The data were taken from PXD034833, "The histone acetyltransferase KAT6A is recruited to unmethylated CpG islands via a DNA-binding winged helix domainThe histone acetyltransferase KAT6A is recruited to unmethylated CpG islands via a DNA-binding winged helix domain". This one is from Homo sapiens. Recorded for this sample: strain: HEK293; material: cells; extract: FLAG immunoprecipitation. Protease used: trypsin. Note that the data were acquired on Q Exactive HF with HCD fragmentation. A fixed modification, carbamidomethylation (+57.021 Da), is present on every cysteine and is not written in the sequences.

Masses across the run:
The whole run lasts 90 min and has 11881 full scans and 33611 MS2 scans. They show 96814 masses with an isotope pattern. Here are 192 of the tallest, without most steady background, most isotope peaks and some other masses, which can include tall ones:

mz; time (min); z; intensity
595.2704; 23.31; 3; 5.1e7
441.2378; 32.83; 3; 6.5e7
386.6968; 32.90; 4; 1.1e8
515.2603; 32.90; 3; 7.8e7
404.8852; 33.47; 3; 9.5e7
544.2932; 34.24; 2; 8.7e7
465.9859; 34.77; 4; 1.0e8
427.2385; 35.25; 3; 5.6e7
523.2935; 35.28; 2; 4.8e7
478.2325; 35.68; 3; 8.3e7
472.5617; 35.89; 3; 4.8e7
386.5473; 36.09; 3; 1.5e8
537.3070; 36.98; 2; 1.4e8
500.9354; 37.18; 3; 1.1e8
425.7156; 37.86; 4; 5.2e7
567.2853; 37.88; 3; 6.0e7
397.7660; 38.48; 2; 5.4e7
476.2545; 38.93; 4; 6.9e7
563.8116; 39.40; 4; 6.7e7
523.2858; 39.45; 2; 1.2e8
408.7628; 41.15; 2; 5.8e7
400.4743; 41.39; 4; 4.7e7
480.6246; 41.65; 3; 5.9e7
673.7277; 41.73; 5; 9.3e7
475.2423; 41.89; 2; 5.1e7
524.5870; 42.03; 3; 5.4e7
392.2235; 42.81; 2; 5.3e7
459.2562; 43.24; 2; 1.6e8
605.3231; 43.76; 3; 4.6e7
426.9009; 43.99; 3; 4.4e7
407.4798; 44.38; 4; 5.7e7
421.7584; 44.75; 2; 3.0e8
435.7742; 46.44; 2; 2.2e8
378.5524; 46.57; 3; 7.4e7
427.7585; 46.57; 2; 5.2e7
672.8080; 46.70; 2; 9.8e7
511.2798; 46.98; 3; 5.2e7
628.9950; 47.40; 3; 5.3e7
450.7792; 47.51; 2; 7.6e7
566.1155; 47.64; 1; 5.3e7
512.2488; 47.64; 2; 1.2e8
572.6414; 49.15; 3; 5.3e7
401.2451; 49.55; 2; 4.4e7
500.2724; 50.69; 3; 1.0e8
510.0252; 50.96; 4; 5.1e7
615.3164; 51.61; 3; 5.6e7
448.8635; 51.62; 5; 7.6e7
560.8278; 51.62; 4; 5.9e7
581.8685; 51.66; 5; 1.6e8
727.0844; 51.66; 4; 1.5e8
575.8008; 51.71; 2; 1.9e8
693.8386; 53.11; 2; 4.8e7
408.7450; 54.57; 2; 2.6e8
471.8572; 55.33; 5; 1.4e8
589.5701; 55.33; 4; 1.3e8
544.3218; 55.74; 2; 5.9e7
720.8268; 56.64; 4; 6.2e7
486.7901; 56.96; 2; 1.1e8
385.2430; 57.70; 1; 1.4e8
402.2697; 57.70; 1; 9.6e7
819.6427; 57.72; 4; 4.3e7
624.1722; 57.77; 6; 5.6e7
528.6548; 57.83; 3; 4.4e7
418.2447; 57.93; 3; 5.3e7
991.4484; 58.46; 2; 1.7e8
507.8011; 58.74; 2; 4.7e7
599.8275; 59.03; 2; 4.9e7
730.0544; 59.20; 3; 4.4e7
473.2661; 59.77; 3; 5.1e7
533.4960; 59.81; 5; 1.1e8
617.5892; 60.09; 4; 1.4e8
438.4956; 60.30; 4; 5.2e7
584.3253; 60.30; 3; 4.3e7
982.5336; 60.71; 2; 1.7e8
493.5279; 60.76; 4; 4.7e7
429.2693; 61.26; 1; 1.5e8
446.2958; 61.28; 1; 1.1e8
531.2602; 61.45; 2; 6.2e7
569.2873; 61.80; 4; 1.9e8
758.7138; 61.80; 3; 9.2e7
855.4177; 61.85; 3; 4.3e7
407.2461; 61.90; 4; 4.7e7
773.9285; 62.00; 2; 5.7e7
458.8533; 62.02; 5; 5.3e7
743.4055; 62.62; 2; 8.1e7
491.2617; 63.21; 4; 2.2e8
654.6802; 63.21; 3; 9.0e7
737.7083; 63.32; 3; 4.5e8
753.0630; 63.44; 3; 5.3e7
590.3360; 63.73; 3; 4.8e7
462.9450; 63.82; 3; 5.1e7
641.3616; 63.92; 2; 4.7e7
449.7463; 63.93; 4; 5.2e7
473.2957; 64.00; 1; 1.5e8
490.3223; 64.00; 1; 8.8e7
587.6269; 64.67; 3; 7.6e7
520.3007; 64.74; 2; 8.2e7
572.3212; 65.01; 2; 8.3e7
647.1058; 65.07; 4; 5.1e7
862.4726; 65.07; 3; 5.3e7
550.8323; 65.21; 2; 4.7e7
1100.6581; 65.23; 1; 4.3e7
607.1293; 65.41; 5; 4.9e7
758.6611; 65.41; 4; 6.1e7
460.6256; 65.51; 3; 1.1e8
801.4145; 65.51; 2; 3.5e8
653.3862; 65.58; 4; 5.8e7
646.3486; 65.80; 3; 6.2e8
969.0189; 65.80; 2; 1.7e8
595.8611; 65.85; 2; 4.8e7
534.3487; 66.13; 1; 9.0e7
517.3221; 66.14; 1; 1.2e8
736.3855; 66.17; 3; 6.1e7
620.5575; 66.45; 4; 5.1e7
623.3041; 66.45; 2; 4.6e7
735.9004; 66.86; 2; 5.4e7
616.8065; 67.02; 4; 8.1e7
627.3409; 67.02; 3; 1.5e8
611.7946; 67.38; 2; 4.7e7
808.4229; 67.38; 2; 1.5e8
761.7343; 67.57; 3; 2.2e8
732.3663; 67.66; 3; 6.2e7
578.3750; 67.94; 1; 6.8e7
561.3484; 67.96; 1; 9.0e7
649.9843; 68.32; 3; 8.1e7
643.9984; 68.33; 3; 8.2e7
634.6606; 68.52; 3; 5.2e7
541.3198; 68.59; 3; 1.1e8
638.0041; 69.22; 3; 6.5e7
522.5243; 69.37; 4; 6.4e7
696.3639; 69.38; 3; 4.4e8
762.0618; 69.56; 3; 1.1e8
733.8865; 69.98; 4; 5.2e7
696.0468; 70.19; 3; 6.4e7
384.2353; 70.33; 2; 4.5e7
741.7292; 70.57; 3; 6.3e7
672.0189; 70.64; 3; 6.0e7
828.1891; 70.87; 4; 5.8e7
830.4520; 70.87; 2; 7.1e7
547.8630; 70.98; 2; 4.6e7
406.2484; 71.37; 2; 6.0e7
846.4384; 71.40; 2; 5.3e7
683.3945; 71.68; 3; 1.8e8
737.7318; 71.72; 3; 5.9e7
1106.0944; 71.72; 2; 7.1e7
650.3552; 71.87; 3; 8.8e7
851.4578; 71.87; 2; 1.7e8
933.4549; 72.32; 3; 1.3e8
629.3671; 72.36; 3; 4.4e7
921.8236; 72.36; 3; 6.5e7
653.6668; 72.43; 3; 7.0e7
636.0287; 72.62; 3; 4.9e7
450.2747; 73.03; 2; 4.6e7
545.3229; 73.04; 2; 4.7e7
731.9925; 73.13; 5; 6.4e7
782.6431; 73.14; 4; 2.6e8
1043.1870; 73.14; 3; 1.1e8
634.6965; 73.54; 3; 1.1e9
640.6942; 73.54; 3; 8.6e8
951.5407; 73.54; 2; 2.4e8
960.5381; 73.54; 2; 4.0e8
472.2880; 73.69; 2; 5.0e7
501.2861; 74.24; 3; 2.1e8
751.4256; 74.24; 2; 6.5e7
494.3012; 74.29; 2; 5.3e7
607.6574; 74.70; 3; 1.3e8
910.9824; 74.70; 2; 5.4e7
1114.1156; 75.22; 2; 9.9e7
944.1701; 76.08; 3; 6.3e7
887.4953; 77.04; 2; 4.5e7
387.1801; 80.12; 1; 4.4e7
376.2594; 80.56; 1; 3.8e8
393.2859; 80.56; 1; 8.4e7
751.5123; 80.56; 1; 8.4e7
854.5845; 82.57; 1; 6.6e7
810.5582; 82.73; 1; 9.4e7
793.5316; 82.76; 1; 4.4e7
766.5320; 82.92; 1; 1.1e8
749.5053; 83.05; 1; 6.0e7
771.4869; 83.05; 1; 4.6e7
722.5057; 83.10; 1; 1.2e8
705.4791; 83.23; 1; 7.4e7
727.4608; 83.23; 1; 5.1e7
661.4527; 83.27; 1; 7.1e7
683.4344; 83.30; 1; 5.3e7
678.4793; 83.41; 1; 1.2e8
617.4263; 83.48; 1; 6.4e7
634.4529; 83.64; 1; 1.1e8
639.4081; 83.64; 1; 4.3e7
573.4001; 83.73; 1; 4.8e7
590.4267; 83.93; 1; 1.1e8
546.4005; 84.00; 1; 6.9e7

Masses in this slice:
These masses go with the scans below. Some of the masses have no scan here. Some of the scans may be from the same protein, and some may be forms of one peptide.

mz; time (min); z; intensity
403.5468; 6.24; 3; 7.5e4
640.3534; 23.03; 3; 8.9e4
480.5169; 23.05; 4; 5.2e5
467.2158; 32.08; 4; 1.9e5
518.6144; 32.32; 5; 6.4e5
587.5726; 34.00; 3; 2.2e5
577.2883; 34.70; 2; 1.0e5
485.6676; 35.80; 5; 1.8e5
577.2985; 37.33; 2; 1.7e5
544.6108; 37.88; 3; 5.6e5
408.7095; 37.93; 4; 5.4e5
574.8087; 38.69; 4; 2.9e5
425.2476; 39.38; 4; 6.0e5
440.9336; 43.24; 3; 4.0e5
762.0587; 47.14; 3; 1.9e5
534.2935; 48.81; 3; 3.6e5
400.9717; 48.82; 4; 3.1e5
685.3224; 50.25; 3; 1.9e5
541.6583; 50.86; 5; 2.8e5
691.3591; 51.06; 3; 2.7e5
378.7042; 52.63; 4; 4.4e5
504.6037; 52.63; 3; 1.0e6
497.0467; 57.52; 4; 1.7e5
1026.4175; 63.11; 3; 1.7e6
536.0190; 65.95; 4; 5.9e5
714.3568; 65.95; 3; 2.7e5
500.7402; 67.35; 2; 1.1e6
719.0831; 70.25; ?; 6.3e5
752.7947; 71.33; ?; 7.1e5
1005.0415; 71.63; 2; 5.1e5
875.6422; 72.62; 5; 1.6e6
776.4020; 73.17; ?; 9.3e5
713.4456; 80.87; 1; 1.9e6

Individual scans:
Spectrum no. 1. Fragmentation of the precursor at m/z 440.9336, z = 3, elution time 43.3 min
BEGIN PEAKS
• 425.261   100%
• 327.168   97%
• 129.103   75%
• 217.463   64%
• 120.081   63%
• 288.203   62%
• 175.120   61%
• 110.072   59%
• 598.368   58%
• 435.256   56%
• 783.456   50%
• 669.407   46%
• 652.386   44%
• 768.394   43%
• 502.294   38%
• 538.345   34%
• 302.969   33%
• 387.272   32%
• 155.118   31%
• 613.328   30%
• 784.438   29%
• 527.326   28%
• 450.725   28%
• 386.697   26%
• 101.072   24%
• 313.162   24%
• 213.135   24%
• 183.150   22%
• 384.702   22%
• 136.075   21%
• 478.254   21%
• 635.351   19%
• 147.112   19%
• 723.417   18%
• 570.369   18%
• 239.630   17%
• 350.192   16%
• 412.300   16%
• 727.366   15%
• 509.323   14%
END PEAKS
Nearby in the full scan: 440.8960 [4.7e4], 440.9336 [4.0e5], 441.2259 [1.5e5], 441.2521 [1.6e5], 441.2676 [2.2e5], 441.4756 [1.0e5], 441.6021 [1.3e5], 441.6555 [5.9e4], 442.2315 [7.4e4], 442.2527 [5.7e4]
Interpreted peaks:
175.120 → y(1)
288.203 → y(2)
425.261 → y(3)
213.135 → y(3)^2+
538.345 → y(4)
652.386 → y(5)
723.417 → y(6)
527.326 → b(5)
598.368 → b(6)
669.407 → b(7)
783.456 → b(8)
635.351 → y(5)-NH3
509.323 → b(5)-H2O
570.369 → a(6)
435.256 → precursor-NH3^3+
110.072 → immonium H
Best candidate: VRAISAANLHLR (confidence 99%)
From: Pre-mRNA-processing-splicing factor 8 (PRPF8, Q6P2Q9)

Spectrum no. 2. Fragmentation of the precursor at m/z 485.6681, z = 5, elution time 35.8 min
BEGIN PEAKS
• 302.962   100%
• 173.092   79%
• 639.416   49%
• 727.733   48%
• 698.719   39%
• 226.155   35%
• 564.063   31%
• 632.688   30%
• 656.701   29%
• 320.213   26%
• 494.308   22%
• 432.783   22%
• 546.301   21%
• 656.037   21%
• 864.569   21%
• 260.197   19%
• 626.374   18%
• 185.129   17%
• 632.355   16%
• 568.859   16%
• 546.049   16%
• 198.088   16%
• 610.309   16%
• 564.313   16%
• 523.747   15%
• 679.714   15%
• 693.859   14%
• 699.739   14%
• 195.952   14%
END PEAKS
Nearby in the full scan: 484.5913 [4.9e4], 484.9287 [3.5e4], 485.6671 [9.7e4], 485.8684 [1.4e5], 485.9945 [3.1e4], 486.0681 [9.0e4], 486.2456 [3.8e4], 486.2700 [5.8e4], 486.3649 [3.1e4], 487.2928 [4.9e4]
Interpreted peaks:
639.416 → y(6)
320.213 → y(6)^2+
864.569 → y(8)
432.783 → y(8)^2+
632.355 → y(18)^3+
656.037 → y(19)^3+
679.714 → y(20)^3+
698.719 → y(21)^3+
727.733 → y(22)^3+
173.092 → b(2)
523.747 → b(12)^2+
226.155 → int PK
632.688 → y(18)^3+ isotope
Best candidate: TAASGAAGDKDTKDISAPKPGPLKK (confidence 90%)
From: Cytoskeleton-associated protein 5 (CKAP5, Q14008)

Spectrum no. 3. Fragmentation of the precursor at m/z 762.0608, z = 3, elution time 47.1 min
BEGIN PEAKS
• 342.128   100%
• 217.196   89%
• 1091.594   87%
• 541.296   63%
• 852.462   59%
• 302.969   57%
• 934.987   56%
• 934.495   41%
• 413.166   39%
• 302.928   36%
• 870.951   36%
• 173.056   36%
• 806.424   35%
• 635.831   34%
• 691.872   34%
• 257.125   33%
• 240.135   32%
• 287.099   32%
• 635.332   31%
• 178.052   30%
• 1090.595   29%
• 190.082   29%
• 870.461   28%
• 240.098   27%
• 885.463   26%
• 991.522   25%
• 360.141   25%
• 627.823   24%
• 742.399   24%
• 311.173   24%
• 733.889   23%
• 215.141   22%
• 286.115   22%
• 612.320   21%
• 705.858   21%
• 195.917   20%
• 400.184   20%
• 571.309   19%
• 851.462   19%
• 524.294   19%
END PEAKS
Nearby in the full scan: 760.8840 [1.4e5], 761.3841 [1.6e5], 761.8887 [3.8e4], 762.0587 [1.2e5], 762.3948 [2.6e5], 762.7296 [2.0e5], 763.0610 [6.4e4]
Interpreted peaks:
190.082 → y(2)
885.463 → b(8)
571.309 → b(10)^2+
635.332 → b(11)^2+
691.872 → b(12)^2+
742.399 → b(13)^2+
806.424 → b(14)^2+
870.461 → b(15)^2+
934.495 → b(16)^2+
173.056 → y(2)-NH3
286.115 → y(3)-H2O
287.099 → y(3)-NH3
400.184 → y(4)-NH3
733.889 → b(13)-NH3^2+
635.831 → b(11)^2+ isotope
Best candidate: SRGKVEIDQQQLTQQQLNGN (confidence 90%)
From: PHD finger protein 6 (PHF6, Q8IWS0)

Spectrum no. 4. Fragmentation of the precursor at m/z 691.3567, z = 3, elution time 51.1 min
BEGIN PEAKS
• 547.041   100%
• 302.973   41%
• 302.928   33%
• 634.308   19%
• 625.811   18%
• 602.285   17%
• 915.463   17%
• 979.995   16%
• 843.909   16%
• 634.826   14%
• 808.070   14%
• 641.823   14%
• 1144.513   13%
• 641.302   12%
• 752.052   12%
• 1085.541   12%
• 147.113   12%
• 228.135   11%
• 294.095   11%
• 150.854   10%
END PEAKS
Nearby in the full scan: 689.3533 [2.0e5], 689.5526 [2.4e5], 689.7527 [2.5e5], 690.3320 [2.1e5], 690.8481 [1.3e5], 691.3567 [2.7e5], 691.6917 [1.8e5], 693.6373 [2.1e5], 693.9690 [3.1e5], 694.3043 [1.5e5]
Interpreted peaks:
147.113 → y(1)
602.285 → y(4)
915.463 → y(7)
1085.541 → y(9)
843.909 → y(14)^2+
979.995 → y(17)^2+
Best candidate: IGSKENTKEGLAELYEYK (confidence 90%)
From: Cytoskeleton-associated protein 5 (CKAP5, Q14008)

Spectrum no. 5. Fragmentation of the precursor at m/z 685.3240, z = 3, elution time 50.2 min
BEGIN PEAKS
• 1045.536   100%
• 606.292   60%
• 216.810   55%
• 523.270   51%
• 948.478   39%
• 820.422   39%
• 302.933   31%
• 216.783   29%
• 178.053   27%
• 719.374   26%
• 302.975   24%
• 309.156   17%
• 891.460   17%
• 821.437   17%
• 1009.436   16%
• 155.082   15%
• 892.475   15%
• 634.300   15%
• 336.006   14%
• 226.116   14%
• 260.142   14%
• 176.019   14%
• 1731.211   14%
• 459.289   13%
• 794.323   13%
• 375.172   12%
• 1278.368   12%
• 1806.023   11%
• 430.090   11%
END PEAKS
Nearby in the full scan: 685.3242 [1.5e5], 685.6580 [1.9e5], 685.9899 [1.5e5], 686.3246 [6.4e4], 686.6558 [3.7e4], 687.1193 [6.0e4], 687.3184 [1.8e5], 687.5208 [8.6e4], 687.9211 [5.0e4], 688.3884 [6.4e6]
Interpreted peaks:
606.292 → y(5)
719.374 → y(6)
820.422 → y(7)
891.460 → y(8)
948.478 → y(9)
1045.536 → y(10)
523.270 → y(10)^2+
260.142 → b(2)
634.300 → b(5)
1009.436 → b(8)
155.082 → int PG
226.116 → int QP
375.172 → int CTL
Best candidate: MKCTLCSQPGATIGCEIK (confidence 99%)
From: PHD finger protein 6 (PHF6, Q8IWS0)

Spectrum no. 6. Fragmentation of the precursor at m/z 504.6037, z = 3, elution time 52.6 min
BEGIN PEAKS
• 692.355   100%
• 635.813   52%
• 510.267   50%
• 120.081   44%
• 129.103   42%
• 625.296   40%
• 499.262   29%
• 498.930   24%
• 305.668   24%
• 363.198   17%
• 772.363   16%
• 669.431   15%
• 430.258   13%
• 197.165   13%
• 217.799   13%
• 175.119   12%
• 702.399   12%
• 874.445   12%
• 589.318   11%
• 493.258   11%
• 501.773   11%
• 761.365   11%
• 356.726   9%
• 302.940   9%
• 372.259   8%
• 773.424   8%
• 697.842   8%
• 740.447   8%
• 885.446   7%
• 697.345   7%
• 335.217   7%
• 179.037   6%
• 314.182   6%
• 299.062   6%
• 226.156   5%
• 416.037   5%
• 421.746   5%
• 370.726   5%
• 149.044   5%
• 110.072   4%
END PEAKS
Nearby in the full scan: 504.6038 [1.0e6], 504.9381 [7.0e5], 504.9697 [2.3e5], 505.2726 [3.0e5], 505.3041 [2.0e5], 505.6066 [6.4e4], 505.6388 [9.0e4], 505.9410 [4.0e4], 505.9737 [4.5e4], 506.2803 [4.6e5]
Interpreted peaks:
175.119 → y(1)
363.198 → y(3)
510.267 → y(4)
625.296 → y(5)
772.363 → y(6)
885.446 → y(7)
635.813 → y(10)^2+
692.355 → y(11)^2+
314.182 → b(5)^2+
740.447 → b(6)
370.726 → b(6)^2+
501.773 → b(8)^2+
305.668 → b(5)-NH3^2+
493.258 → b(8)-NH3^2+
498.930 → precursor-NH3^3+
499.262 → int INRD
120.081 → immonium F
Best candidate: KINRDLFDFSTR (confidence 99%)
From: WD repeat-containing protein 18 (WDR18, Q9BV38)

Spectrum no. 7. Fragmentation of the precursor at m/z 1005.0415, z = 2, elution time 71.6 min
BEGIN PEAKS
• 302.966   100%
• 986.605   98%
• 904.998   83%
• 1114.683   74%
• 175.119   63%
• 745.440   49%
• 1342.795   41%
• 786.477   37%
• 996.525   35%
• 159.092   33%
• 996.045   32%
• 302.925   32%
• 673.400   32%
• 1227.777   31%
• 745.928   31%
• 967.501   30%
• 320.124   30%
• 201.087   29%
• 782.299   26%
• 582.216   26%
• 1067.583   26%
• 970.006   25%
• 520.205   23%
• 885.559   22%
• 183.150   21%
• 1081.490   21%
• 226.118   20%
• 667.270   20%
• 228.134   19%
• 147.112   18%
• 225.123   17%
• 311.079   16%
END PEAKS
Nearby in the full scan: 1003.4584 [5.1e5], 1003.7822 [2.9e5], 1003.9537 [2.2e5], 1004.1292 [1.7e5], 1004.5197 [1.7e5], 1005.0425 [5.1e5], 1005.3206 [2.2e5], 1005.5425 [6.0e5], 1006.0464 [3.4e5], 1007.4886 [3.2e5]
Interpreted peaks:
175.119 → y(1)
673.400 → y(5)
786.477 → y(6)
885.559 → y(7)
986.605 → y(8)
1114.683 → y(9)
1227.777 → y(10)
1342.795 → y(11)
745.440 → y(12)^2+
904.998 → y(15)^2+
201.087 → b(2)
520.205 → b(5)
667.270 → b(6)
782.299 → b(7)
996.045 → precursor-H2O^2+
996.525 → precursor-NH3^2+
320.124 → int FGD
Best candidate: AEFGDFDIKTVLQEIKR (confidence 99%)
From: PHD finger protein 6 (PHF6, Q8IWS0)

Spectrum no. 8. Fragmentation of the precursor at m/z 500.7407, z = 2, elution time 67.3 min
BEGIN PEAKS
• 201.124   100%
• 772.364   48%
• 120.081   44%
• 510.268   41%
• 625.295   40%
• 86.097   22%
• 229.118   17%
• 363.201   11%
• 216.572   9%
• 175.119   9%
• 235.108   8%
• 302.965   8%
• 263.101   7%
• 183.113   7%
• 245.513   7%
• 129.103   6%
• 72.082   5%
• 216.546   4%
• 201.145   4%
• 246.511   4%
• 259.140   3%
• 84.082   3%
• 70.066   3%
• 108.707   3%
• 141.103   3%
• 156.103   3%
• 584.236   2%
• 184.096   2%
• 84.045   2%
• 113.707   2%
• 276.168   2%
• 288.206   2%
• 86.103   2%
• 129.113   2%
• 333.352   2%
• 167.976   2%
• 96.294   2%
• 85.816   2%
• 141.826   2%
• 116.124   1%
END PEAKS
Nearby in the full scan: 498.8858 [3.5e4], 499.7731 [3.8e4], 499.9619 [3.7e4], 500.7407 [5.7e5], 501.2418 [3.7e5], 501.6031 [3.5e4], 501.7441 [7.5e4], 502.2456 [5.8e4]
Relative to scan 6, this peptide measures about 511.32 Da lighter. Recurring here: scan 6's y(1), y(3), y(4), y(5) and y(6). Shifted by that mass: scan 6's b(6) to 229.118 (b(2) here).
Interpreted peaks:
175.119 → y(1)
276.168 → y(2)
363.201 → y(3)
510.268 → y(4)
625.295 → y(5)
772.364 → y(6)
229.118 → b(2)
259.140 → y(2)-NH3
201.124 → a(2)
235.108 → int FS
263.101 → int FD
86.097 → immonium L/I
120.081 → immonium F
129.113 → immonium R
Best candidate: DLFDFSTR (confidence 99%)
From: WD repeat-containing protein 18 (WDR18, Q9BV38)

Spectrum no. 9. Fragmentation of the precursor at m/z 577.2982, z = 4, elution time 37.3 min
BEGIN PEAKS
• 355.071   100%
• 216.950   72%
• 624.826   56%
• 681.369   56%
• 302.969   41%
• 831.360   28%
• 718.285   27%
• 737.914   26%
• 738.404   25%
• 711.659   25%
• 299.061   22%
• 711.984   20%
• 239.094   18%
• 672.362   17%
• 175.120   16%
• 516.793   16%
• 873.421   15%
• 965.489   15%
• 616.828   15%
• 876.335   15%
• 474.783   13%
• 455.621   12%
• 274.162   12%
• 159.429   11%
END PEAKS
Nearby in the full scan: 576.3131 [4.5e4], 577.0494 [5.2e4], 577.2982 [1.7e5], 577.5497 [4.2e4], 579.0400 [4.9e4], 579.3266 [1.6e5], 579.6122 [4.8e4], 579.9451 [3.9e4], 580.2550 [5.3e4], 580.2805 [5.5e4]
Interpreted peaks:
516.793 → y(9)^2+
624.826 → y(11)^2+
681.369 → y(12)^2+
737.914 → y(13)^2+
718.285 → b(6)
831.360 → b(7)
672.362 → y(12)-H2O^2+
Best candidate: DKECGQLLISENQKVAAHHK via the M+1 peak (confidence 90%)
From: PHD finger protein 6 (PHF6, Q8IWS0)

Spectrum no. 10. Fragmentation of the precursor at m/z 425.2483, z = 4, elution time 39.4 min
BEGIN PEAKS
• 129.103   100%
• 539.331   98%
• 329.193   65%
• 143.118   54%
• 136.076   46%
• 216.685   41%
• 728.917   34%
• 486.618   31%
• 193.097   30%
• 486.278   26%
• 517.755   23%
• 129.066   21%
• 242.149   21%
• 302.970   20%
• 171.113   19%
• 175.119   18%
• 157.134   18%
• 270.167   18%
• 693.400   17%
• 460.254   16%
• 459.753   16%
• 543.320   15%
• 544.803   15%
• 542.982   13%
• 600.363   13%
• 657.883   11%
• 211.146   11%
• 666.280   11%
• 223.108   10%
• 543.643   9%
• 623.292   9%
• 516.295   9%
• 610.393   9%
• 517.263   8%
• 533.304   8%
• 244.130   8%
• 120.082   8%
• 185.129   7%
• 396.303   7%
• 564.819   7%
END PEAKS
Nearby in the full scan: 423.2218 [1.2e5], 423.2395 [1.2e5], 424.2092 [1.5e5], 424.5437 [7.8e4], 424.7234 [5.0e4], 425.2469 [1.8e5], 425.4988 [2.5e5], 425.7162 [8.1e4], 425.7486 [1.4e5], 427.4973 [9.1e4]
Interpreted peaks:
175.119 → y(1)
329.193 → y(3)
539.331 → y(5)
270.167 → y(5)^2+
600.363 → y(10)^2+
657.883 → y(11)^2+
693.400 → y(12)^2+
728.917 → y(13)^2+
486.278 → y(13)^3+
542.982 → y(15)^3+
129.066 → b(2)
242.149 → b(3)
533.304 → int KKEF
120.082 → immonium F
543.320 → y(15)^3+ isotope
Best candidate: AGLAADKKEFKPLPGR (confidence 99%)
From: Cytoskeleton-associated protein 5 (CKAP5, Q14008)

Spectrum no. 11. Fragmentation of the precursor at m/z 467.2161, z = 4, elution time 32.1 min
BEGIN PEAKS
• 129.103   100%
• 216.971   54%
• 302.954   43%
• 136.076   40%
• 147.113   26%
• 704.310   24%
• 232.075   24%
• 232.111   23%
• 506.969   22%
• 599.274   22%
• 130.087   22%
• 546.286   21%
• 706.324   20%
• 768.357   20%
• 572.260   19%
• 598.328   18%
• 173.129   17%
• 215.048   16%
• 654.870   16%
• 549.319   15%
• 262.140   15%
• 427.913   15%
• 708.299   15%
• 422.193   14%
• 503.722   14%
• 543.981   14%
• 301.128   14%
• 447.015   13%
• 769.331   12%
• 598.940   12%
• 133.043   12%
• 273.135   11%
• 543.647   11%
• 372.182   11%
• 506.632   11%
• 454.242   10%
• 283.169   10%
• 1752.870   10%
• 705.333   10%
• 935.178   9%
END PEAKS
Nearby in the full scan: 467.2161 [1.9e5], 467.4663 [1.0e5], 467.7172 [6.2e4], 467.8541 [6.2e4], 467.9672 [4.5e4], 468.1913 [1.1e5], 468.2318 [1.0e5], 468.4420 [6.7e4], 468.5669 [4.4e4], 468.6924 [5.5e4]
Interpreted peaks:
147.113 → y(1)
262.140 → y(2)
546.286 → y(5)
706.324 → y(6)
422.193 → y(7)^2+
503.722 → y(8)^2+
572.260 → y(9)^2+
704.310 → y(11)^2+
768.357 → y(12)^2+
598.940 → y(14)^3+
232.075 → b(2)
129.103 → y(1)-H2O
130.087 → y(1)-NH3
705.333 → b(6)-H2O
133.043 → immonium C(cam)
136.076 → immonium Y
599.274 → y(14)^3+ isotope
Best candidate: ACVKTYHYHCGVQDK (confidence 99%)
From: PHD finger protein 6 (PHF6, Q8IWS0)

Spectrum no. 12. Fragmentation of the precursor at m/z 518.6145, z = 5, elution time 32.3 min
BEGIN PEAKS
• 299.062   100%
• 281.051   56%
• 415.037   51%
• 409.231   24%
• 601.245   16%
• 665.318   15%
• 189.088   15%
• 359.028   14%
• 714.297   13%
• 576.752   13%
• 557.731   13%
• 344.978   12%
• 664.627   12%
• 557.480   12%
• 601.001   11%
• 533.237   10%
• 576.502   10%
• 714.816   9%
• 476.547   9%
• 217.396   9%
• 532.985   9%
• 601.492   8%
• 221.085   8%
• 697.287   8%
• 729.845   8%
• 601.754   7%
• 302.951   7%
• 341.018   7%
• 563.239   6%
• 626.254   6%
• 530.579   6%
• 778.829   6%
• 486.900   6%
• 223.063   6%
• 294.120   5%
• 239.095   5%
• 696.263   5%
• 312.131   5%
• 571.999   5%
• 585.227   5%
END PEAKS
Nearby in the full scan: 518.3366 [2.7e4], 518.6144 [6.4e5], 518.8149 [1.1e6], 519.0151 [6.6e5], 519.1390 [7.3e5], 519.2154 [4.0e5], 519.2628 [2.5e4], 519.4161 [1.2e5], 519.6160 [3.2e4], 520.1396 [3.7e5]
Interpreted peaks:
409.231 → y(3)
476.547 → y(11)^3+
778.829 → y(12)^2+
563.239 → y(13)^3+
697.287 → y(17)^3+
189.088 → b(2)
665.318 → y(11)-H3PO4^2+
729.845 → y(12)-H3PO4^2+
Best candidate: STSSHGTDEMESSSYRDRS(+79.97)PHR (confidence 50%) or STSSHGTDEMESS(+79.97)SYRDRSPHR (confidence 15%) or STSSHGTDEMES(+79.97)SSYRDRSPHR (confidence 10%) or STSSHGTDEMESSS(+79.97)YRDRSPHR (confidence 10%)
From: PHD finger protein 6 (PHF6, Q8IWS0)

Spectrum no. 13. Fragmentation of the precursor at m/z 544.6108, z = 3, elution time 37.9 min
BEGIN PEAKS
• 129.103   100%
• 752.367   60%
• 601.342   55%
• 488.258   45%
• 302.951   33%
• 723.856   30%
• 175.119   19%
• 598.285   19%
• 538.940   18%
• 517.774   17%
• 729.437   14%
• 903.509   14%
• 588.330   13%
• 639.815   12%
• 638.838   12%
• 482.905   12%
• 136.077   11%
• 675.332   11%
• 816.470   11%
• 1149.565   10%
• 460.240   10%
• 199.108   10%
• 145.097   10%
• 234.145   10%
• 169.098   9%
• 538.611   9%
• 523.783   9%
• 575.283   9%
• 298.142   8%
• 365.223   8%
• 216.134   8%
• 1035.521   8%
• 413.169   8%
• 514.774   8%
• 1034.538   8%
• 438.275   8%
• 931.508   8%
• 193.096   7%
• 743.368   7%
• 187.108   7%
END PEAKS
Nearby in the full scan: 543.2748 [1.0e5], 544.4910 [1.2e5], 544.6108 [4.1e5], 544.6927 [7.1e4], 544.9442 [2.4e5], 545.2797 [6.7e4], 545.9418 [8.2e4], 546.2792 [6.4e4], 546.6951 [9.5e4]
Interpreted peaks:
175.119 → y(1)
488.258 → y(4)
601.342 → y(5)
729.437 → y(6)
365.223 → y(6)^2+
816.470 → y(7)
903.509 → y(8)
1034.538 → y(9)
517.774 → y(9)^2+
1149.565 → y(10)
575.283 → y(10)^2+
639.815 → y(11)^2+
675.332 → y(12)^2+
723.856 → y(13)^2+
482.905 → y(13)^3+
752.367 → y(14)^2+
598.285 → b(6)
743.368 → y(14)-H2O^2+
169.098 → b(2)-NH3
538.611 → precursor-H2O^3+
538.940 → precursor-NH3^3+
216.134 → int SK
298.142 → int PAE
413.169 → int PAED
Best candidate: KGPAEDMSSKLNQAR (confidence 99%)
From: Cytoskeleton-associated protein 5 (CKAP5, Q14008)

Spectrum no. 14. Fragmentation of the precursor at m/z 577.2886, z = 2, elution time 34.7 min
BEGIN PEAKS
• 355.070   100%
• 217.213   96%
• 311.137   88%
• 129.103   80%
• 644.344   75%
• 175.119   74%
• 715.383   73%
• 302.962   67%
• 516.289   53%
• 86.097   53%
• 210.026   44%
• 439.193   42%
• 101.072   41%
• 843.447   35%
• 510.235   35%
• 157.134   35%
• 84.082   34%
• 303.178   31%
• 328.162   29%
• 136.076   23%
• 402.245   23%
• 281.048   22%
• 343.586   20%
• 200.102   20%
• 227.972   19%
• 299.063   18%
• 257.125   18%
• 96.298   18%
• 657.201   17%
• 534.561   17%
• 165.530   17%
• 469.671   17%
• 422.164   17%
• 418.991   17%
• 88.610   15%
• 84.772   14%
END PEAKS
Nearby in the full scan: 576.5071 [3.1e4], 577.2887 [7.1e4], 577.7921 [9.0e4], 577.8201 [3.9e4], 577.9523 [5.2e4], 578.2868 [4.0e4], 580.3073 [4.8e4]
Interpreted peaks:
175.119 → y(1)
303.178 → y(2)
402.245 → y(3)
516.289 → y(4)
644.344 → y(5)
715.383 → y(6)
843.447 → y(7)
311.137 → b(3)
439.193 → b(4)
510.235 → b(5)
422.164 → b(4)-NH3
328.162 → int AQQ
101.072 → immonium Q
Best candidate: (-17.03)-QAQQAQNVQR (confidence 99%)
From: Suppressor of SWI4 1 homolog (PPAN, Q9NQ55)

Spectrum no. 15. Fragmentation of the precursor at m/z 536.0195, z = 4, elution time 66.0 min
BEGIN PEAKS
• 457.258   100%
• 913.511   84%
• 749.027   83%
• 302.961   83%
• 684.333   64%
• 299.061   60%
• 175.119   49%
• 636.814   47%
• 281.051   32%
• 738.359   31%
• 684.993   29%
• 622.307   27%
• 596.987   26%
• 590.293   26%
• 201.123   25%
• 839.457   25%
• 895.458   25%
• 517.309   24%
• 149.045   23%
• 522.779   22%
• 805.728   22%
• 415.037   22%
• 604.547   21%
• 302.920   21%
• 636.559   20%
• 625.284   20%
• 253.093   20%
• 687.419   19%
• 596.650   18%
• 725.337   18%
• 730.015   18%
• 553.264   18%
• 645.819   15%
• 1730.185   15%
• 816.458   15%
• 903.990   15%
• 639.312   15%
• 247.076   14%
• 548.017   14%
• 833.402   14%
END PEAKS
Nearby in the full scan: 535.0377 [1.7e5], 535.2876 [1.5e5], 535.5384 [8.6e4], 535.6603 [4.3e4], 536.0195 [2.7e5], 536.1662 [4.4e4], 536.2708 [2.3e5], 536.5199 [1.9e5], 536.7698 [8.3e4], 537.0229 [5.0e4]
Interpreted peaks:
517.309 → y(4)
687.419 → y(6)
816.458 → y(7)
913.511 → y(8)
457.258 → y(8)^2+
522.779 → y(9)^2+
645.819 → y(11)^2+
590.293 → y(15)^3+
625.284 → b(6)
738.359 → b(7)
636.814 → y(11)-H2O^2+
Best candidate: AAVMHDILDMMPEGIKQNK (confidence 99%)
From: Pre-mRNA-processing-splicing factor 8 (PRPF8, Q6P2Q9)

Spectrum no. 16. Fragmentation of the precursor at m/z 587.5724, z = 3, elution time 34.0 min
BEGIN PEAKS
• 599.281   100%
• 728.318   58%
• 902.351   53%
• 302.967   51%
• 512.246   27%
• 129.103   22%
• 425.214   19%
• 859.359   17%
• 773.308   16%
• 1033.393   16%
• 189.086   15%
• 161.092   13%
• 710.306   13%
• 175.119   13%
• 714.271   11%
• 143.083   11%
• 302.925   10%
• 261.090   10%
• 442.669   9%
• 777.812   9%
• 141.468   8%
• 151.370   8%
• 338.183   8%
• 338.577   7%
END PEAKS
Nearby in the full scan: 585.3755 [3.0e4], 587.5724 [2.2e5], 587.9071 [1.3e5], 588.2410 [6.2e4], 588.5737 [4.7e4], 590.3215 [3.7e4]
Interpreted peaks:
175.119 → y(1)
338.183 → y(2)
425.214 → y(3)
512.246 → y(4)
599.281 → y(5)
728.318 → y(6)
859.359 → y(7)
189.086 → b(2)
773.308 → b(8)
902.351 → b(9)
1033.393 → b(10)
710.306 → y(6)-H2O
777.812 → y(14)-H2O^2+
442.669 → b(9)-H2O^2+
161.092 → a(2)
261.090 → int EM
Best candidate: STSSHGTDEMESSSYR (confidence 99%)
From: PHD finger protein 6 (PHF6, Q8IWS0)

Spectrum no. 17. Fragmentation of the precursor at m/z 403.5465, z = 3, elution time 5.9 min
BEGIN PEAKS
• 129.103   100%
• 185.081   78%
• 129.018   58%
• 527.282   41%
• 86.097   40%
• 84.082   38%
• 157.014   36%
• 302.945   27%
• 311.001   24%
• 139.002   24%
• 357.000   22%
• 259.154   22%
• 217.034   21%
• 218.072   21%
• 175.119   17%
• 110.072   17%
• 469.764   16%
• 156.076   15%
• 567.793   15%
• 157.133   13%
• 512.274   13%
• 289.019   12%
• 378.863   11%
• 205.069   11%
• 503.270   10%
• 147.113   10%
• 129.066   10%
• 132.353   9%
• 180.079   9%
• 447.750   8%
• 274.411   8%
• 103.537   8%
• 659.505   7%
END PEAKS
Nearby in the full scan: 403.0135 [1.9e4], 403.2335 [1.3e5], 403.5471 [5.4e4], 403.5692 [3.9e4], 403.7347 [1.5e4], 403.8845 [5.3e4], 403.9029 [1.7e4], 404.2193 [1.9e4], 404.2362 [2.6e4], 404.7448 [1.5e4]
Interpreted peaks: no ion series assigned
Best candidate: none found

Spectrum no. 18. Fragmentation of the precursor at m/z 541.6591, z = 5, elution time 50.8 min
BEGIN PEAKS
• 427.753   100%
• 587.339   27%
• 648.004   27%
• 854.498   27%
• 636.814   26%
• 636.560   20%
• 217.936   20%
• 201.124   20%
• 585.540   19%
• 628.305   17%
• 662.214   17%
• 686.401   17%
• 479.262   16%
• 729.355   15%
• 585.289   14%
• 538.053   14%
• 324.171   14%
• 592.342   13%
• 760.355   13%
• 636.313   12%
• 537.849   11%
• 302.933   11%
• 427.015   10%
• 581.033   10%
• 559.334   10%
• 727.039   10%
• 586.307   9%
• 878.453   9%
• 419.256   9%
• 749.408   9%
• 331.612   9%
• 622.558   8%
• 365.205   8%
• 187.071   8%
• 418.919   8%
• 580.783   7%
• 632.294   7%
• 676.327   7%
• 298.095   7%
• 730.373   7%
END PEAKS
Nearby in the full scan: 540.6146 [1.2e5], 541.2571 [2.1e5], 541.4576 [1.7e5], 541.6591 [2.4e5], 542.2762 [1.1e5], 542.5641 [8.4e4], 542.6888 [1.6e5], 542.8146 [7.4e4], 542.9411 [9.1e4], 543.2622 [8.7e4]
Interpreted peaks:
479.262 → y(4)
592.342 → y(5)
365.205 → y(6)^2+
418.919 → y(11)^3+
749.408 → y(13)^2+
878.453 → y(15)^2+
648.004 → y(17)^3+
662.214 → b(5)
331.612 → b(5)^2+
201.124 → y(2)-NH3
537.849 → precursor-NH3^5+
419.256 → y(11)^3+ isotope
538.053 → precursor-NH3^5+ isotope
Best candidate: CGFCHVGEEENEARGKLHIFNAK via the M+2 peak (confidence 90%)
From: PHD finger protein 6 (PHF6, Q8IWS0)

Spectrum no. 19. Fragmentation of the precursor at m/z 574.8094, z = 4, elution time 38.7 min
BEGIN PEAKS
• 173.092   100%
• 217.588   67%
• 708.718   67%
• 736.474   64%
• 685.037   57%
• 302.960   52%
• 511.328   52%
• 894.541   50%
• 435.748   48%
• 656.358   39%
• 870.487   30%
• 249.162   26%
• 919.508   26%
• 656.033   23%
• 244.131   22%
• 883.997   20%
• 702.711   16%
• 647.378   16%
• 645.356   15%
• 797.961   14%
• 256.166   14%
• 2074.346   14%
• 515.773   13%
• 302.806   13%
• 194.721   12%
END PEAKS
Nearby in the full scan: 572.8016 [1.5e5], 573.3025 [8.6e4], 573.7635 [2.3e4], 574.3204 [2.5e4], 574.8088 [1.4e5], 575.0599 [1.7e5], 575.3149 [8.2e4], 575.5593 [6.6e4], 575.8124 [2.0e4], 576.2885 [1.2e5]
Against scan 2, the neutral mass is about 128.10 Da lighter. Shared peaks include that scan's b(2). Moved by the same mass, divided by the ion's charge: that scan's y(6) to 511.328 (y(5) here), y(6)^2+ to 256.166 (y(5)^2+ here), y(8) to 736.474 (y(7) here), y(21)^3+ to 656.033 (y(20)^3+ here), y(22)^3+ to 685.037 (y(21)^3+ here).
Interpreted peaks:
511.328 → y(5)
256.166 → y(5)^2+
736.474 → y(7)
894.541 → y(9)
797.961 → y(15)^2+
883.997 → y(17)^2+
919.508 → y(18)^2+
656.033 → y(20)^3+
685.037 → y(21)^3+
708.718 → y(22)^3+
173.092 → b(2)
244.131 → b(3)
Best candidate: TAASGAAGDKDTKDISAPKPGPLK (confidence 90%)
From: Cytoskeleton-associated protein 5 (CKAP5, Q14008)

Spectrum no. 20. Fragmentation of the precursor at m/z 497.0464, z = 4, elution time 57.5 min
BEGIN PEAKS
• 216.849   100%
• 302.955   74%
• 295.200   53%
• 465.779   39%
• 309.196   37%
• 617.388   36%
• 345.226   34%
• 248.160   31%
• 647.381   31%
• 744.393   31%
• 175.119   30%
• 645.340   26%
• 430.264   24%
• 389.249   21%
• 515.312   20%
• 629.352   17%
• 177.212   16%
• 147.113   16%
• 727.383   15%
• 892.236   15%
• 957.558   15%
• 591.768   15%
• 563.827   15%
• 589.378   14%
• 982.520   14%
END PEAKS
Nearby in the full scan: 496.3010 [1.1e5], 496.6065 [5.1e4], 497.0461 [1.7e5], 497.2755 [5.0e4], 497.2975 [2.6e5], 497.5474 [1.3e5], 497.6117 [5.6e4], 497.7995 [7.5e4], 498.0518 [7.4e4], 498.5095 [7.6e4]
Interpreted peaks:
147.113 → y(1)
248.160 → y(2)
744.393 → y(7)
563.827 → y(11)^2+
617.388 → b(5)
309.196 → b(5)^2+
430.264 → b(7)^2+
465.779 → b(8)^2+
515.312 → b(9)^2+
727.383 → y(7)-NH3
Best candidate: IRLPHLEAVVIGRGPETK (confidence 90%)
From: Aprataxin (APTX, Q7Z2E3)

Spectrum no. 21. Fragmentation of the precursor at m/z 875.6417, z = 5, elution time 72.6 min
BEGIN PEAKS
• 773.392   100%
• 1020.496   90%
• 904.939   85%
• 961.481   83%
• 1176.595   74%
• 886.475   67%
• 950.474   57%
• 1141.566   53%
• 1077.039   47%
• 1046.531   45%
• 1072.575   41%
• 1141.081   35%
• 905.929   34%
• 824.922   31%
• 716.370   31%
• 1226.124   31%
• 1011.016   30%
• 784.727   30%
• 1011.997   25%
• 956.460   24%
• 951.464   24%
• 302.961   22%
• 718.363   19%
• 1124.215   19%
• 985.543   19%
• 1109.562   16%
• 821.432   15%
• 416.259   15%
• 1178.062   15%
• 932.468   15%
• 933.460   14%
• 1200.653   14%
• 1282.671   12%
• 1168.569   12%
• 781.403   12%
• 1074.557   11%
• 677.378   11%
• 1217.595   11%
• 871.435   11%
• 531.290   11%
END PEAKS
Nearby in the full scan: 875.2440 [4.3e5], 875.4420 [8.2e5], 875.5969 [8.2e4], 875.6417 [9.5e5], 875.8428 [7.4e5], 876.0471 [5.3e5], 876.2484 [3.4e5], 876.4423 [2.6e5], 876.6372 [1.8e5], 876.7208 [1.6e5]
Interpreted peaks:
416.259 → y(3)
531.290 → y(4)
716.370 → y(6)
773.392 → y(7)
886.475 → y(8)
985.543 → y(9)
1072.575 → y(10)
781.403 → y(14)^2+
824.922 → y(15)^2+
904.939 → y(16)^2+
961.481 → y(17)^2+
1011.016 → y(18)^2+
1046.531 → y(19)^2+
1141.566 → y(30)^3+
677.378 → b(6)
821.432 → b(8)
950.474 → b(9)
956.460 → b(17)^2+
1020.496 → b(18)^2+
1077.039 → b(19)^2+
718.363 → b(19)^3+
1141.081 → b(20)^2+
1176.595 → b(21)^2+
784.727 → b(21)^3+
1226.124 → b(22)^2+
1282.671 → b(23)^2+
932.468 → b(9)-H2O
1217.595 → b(22)-NH3^2+
Best candidate: LGLHQQGSEPSYLDRTEQLQAVLCSTMEKSVLGGQDQLR via the M+2 peak (confidence 99%)
From: WD repeat-containing protein 18 (WDR18, Q9BV38)

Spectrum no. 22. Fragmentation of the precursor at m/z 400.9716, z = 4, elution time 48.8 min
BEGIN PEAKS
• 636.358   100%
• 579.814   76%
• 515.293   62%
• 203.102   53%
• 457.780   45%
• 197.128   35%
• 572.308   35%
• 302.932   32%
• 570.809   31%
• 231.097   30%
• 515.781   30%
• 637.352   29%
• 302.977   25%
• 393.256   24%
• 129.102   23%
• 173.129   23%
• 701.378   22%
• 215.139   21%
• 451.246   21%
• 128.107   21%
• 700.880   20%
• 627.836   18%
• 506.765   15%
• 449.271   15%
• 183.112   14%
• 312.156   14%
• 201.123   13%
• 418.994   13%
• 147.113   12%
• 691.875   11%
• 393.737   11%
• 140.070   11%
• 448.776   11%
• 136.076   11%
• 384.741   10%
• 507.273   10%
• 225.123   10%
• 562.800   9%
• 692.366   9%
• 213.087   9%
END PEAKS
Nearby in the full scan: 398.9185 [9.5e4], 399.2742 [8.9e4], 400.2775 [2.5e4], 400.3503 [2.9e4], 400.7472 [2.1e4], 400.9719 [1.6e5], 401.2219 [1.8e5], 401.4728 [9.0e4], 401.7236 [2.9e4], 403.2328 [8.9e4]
Interpreted peaks:
147.113 → y(1)
393.256 → y(6)^2+
457.780 → y(7)^2+
515.293 → y(8)^2+
579.814 → y(9)^2+
636.358 → y(10)^2+
700.880 → y(11)^2+
201.123 → b(2)
129.102 → y(1)-H2O
384.741 → y(6)-NH3^2+
448.776 → y(7)-H2O^2+
449.271 → y(7)-NH3^2+
570.809 → y(9)-H2O^2+
691.875 → y(11)-H2O^2+
692.366 → y(11)-NH3^2+
183.112 → b(2)-H2O
312.156 → b(3)-H2O
173.129 → a(2)
203.102 → int TE-CO
213.087 → int TE-H2O
231.097 → int TE
701.378 → y(11)^2+ isotope
Best candidate: VTELEDEVRNLRK (confidence 99%)
From: WD repeat-containing protein 18 (WDR18, Q9BV38)

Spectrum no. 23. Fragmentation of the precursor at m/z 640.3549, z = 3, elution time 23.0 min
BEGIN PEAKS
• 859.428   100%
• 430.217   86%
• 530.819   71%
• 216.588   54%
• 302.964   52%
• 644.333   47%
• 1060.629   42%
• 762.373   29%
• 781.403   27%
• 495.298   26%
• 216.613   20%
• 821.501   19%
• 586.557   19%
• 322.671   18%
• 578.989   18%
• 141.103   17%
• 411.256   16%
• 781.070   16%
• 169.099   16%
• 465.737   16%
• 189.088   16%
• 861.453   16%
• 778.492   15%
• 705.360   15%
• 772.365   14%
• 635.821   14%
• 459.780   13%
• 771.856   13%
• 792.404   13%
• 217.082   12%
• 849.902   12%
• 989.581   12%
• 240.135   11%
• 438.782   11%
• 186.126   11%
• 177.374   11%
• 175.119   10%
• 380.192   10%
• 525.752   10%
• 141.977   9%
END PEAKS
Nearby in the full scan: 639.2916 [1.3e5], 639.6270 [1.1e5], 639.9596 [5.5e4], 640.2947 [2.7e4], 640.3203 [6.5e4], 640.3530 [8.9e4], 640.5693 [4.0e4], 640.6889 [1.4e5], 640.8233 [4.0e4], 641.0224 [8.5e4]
Interpreted peaks:
705.360 → y(8)
762.373 → y(9)
859.428 → y(10)
430.217 → y(10)^2+
465.737 → y(11)^2+
380.192 → b(5)
821.501 → b(9)
411.256 → b(9)^2+
459.780 → b(10)^2+
989.581 → b(11)
495.298 → b(11)^2+
1060.629 → b(12)
530.819 → b(12)^2+
141.103 → int PA-CO
169.099 → int PA
186.126 → int KG
240.135 → int PAA
Best candidate: AGGPPKKGKPAAPGGAGNTGTK (confidence 90%)
From: Cytoskeleton-associated protein 5 (CKAP5, Q14008)

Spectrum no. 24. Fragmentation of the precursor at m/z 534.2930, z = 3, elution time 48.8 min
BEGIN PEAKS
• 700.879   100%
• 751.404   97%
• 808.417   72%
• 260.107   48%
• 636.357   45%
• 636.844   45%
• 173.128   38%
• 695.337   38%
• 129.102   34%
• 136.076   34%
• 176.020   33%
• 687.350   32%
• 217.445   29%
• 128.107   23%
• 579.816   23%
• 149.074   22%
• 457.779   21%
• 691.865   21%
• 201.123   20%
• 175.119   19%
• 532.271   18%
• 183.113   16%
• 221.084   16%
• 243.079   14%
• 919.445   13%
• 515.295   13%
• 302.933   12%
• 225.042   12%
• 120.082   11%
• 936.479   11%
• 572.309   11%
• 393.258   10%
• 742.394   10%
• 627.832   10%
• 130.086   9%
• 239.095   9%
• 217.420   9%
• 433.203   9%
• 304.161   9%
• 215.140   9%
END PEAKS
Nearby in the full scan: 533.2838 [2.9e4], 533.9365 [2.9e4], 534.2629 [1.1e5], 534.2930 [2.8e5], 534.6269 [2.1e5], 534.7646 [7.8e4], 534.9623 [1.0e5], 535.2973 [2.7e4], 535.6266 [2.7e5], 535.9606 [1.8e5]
The same neutral mass as scan 22, in a different charge state and at about the same time. The peaks in common include that scan's b(2), y(6)^2+, y(7)^2+, y(8)^2+, y(9)^2+, y(10)^2+ and y(11)^2+.
Interpreted peaks:
393.258 → y(6)^2+
457.779 → y(7)^2+
515.295 → y(8)^2+
579.816 → y(9)^2+
636.357 → y(10)^2+
700.879 → y(11)^2+
751.404 → y(12)^2+
201.123 → b(2)
129.102 → y(1)-H2O
130.086 → y(1)-NH3
691.865 → y(11)-H2O^2+
742.394 → y(12)-H2O^2+
183.113 → b(2)-H2O
173.128 → a(2)
Best candidate: VTELEDEVRNLRK (confidence 99%)
From: WD repeat-containing protein 18 (WDR18, Q9BV38)

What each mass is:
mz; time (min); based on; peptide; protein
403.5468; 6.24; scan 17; no label; -
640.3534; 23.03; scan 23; AGGPPKKGKPAAPGGAGNTGTK; CKAP5
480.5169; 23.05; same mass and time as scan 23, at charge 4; AGGPPKKGKPAAPGGAGNTGTK; CKAP5
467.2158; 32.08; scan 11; ACVKTYHYHCGVQDK; PHF6
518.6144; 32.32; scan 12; STSSHGTDEMESSSYRDRS(+79.97)PHR (site uncertain); PHF6
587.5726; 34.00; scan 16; STSSHGTDEMESSSYR; PHF6
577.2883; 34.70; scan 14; (-17.03)-QAQQAQNVQR; PPAN
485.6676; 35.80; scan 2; TAASGAAGDKDTKDISAPKPGPLKK; CKAP5
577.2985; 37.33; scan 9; DKECGQLLISENQKVAAHHK via the M+1 peak; PHF6
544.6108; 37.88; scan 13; KGPAEDMSSKLNQAR; CKAP5
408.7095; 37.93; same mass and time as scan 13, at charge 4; KGPAEDMSSKLNQAR; CKAP5
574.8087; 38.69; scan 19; TAASGAAGDKDTKDISAPKPGPLK; CKAP5
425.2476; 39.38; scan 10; AGLAADKKEFKPLPGR; CKAP5
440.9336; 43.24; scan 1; VRAISAANLHLR; PRPF8
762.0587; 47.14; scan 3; SRGKVEIDQQQLTQQQLNGN; PHF6
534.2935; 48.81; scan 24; VTELEDEVRNLRK; WDR18
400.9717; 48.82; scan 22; VTELEDEVRNLRK; WDR18
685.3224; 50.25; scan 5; MKCTLCSQPGATIGCEIK; PHF6
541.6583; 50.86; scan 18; CGFCHVGEEENEARGKLHIFNAK via the M+2 peak; PHF6
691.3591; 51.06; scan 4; IGSKENTKEGLAELYEYK; CKAP5
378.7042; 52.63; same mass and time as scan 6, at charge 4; KINRDLFDFSTR; WDR18
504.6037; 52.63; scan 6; KINRDLFDFSTR; WDR18
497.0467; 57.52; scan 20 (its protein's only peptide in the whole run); IRLPHLEAVVIGRGPETK; APTX (rests on one peptide)
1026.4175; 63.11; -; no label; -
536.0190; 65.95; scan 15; AAVMHDILDMMPEGIKQNK; PRPF8
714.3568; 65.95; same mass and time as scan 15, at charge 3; AAVMHDILDMMPEGIKQNK; PRPF8
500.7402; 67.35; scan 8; DLFDFSTR; WDR18
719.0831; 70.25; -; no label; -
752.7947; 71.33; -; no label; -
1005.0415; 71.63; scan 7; AEFGDFDIKTVLQEIKR; PHF6
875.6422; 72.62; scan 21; LGLHQQGSEPSYLDRTEQLQAVLCSTMEKSVLGGQDQLR via the M+2 peak; WDR18
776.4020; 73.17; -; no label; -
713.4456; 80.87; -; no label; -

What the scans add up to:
- Scans 1 and 15: 2 peptides of Pre-mRNA-processing-splicing factor 8 (PRPF8, Q6P2Q9). These scans cover residues 687-705 and 2075-2086 of its 2335 residues.
- Scans 2, 4, 10, 13, 19 and 23: 6 peptides of Cytoskeleton-associated protein 5 (CKAP5, Q14008). These scans cover residues 505-545, 551-572, 1454-1468 and 1840-1857 of its 2032 residues.
- Scans 3, 5, 7, 9, 11, 12, 16 and 18: 8 peptides of PHD finger protein 6 (PHF6, Q8IWS0). These scans cover residues 25-44, 181-202, 212-234, 258-274, 278-310 and 346-365 of its 365 residues.
- Scans 6, 8, 21, 22 and 24: 4 peptides of WD repeat-containing protein 18 (WDR18, Q9BV38). These scans cover residues 361-399 and 402-425 of its 432 residues.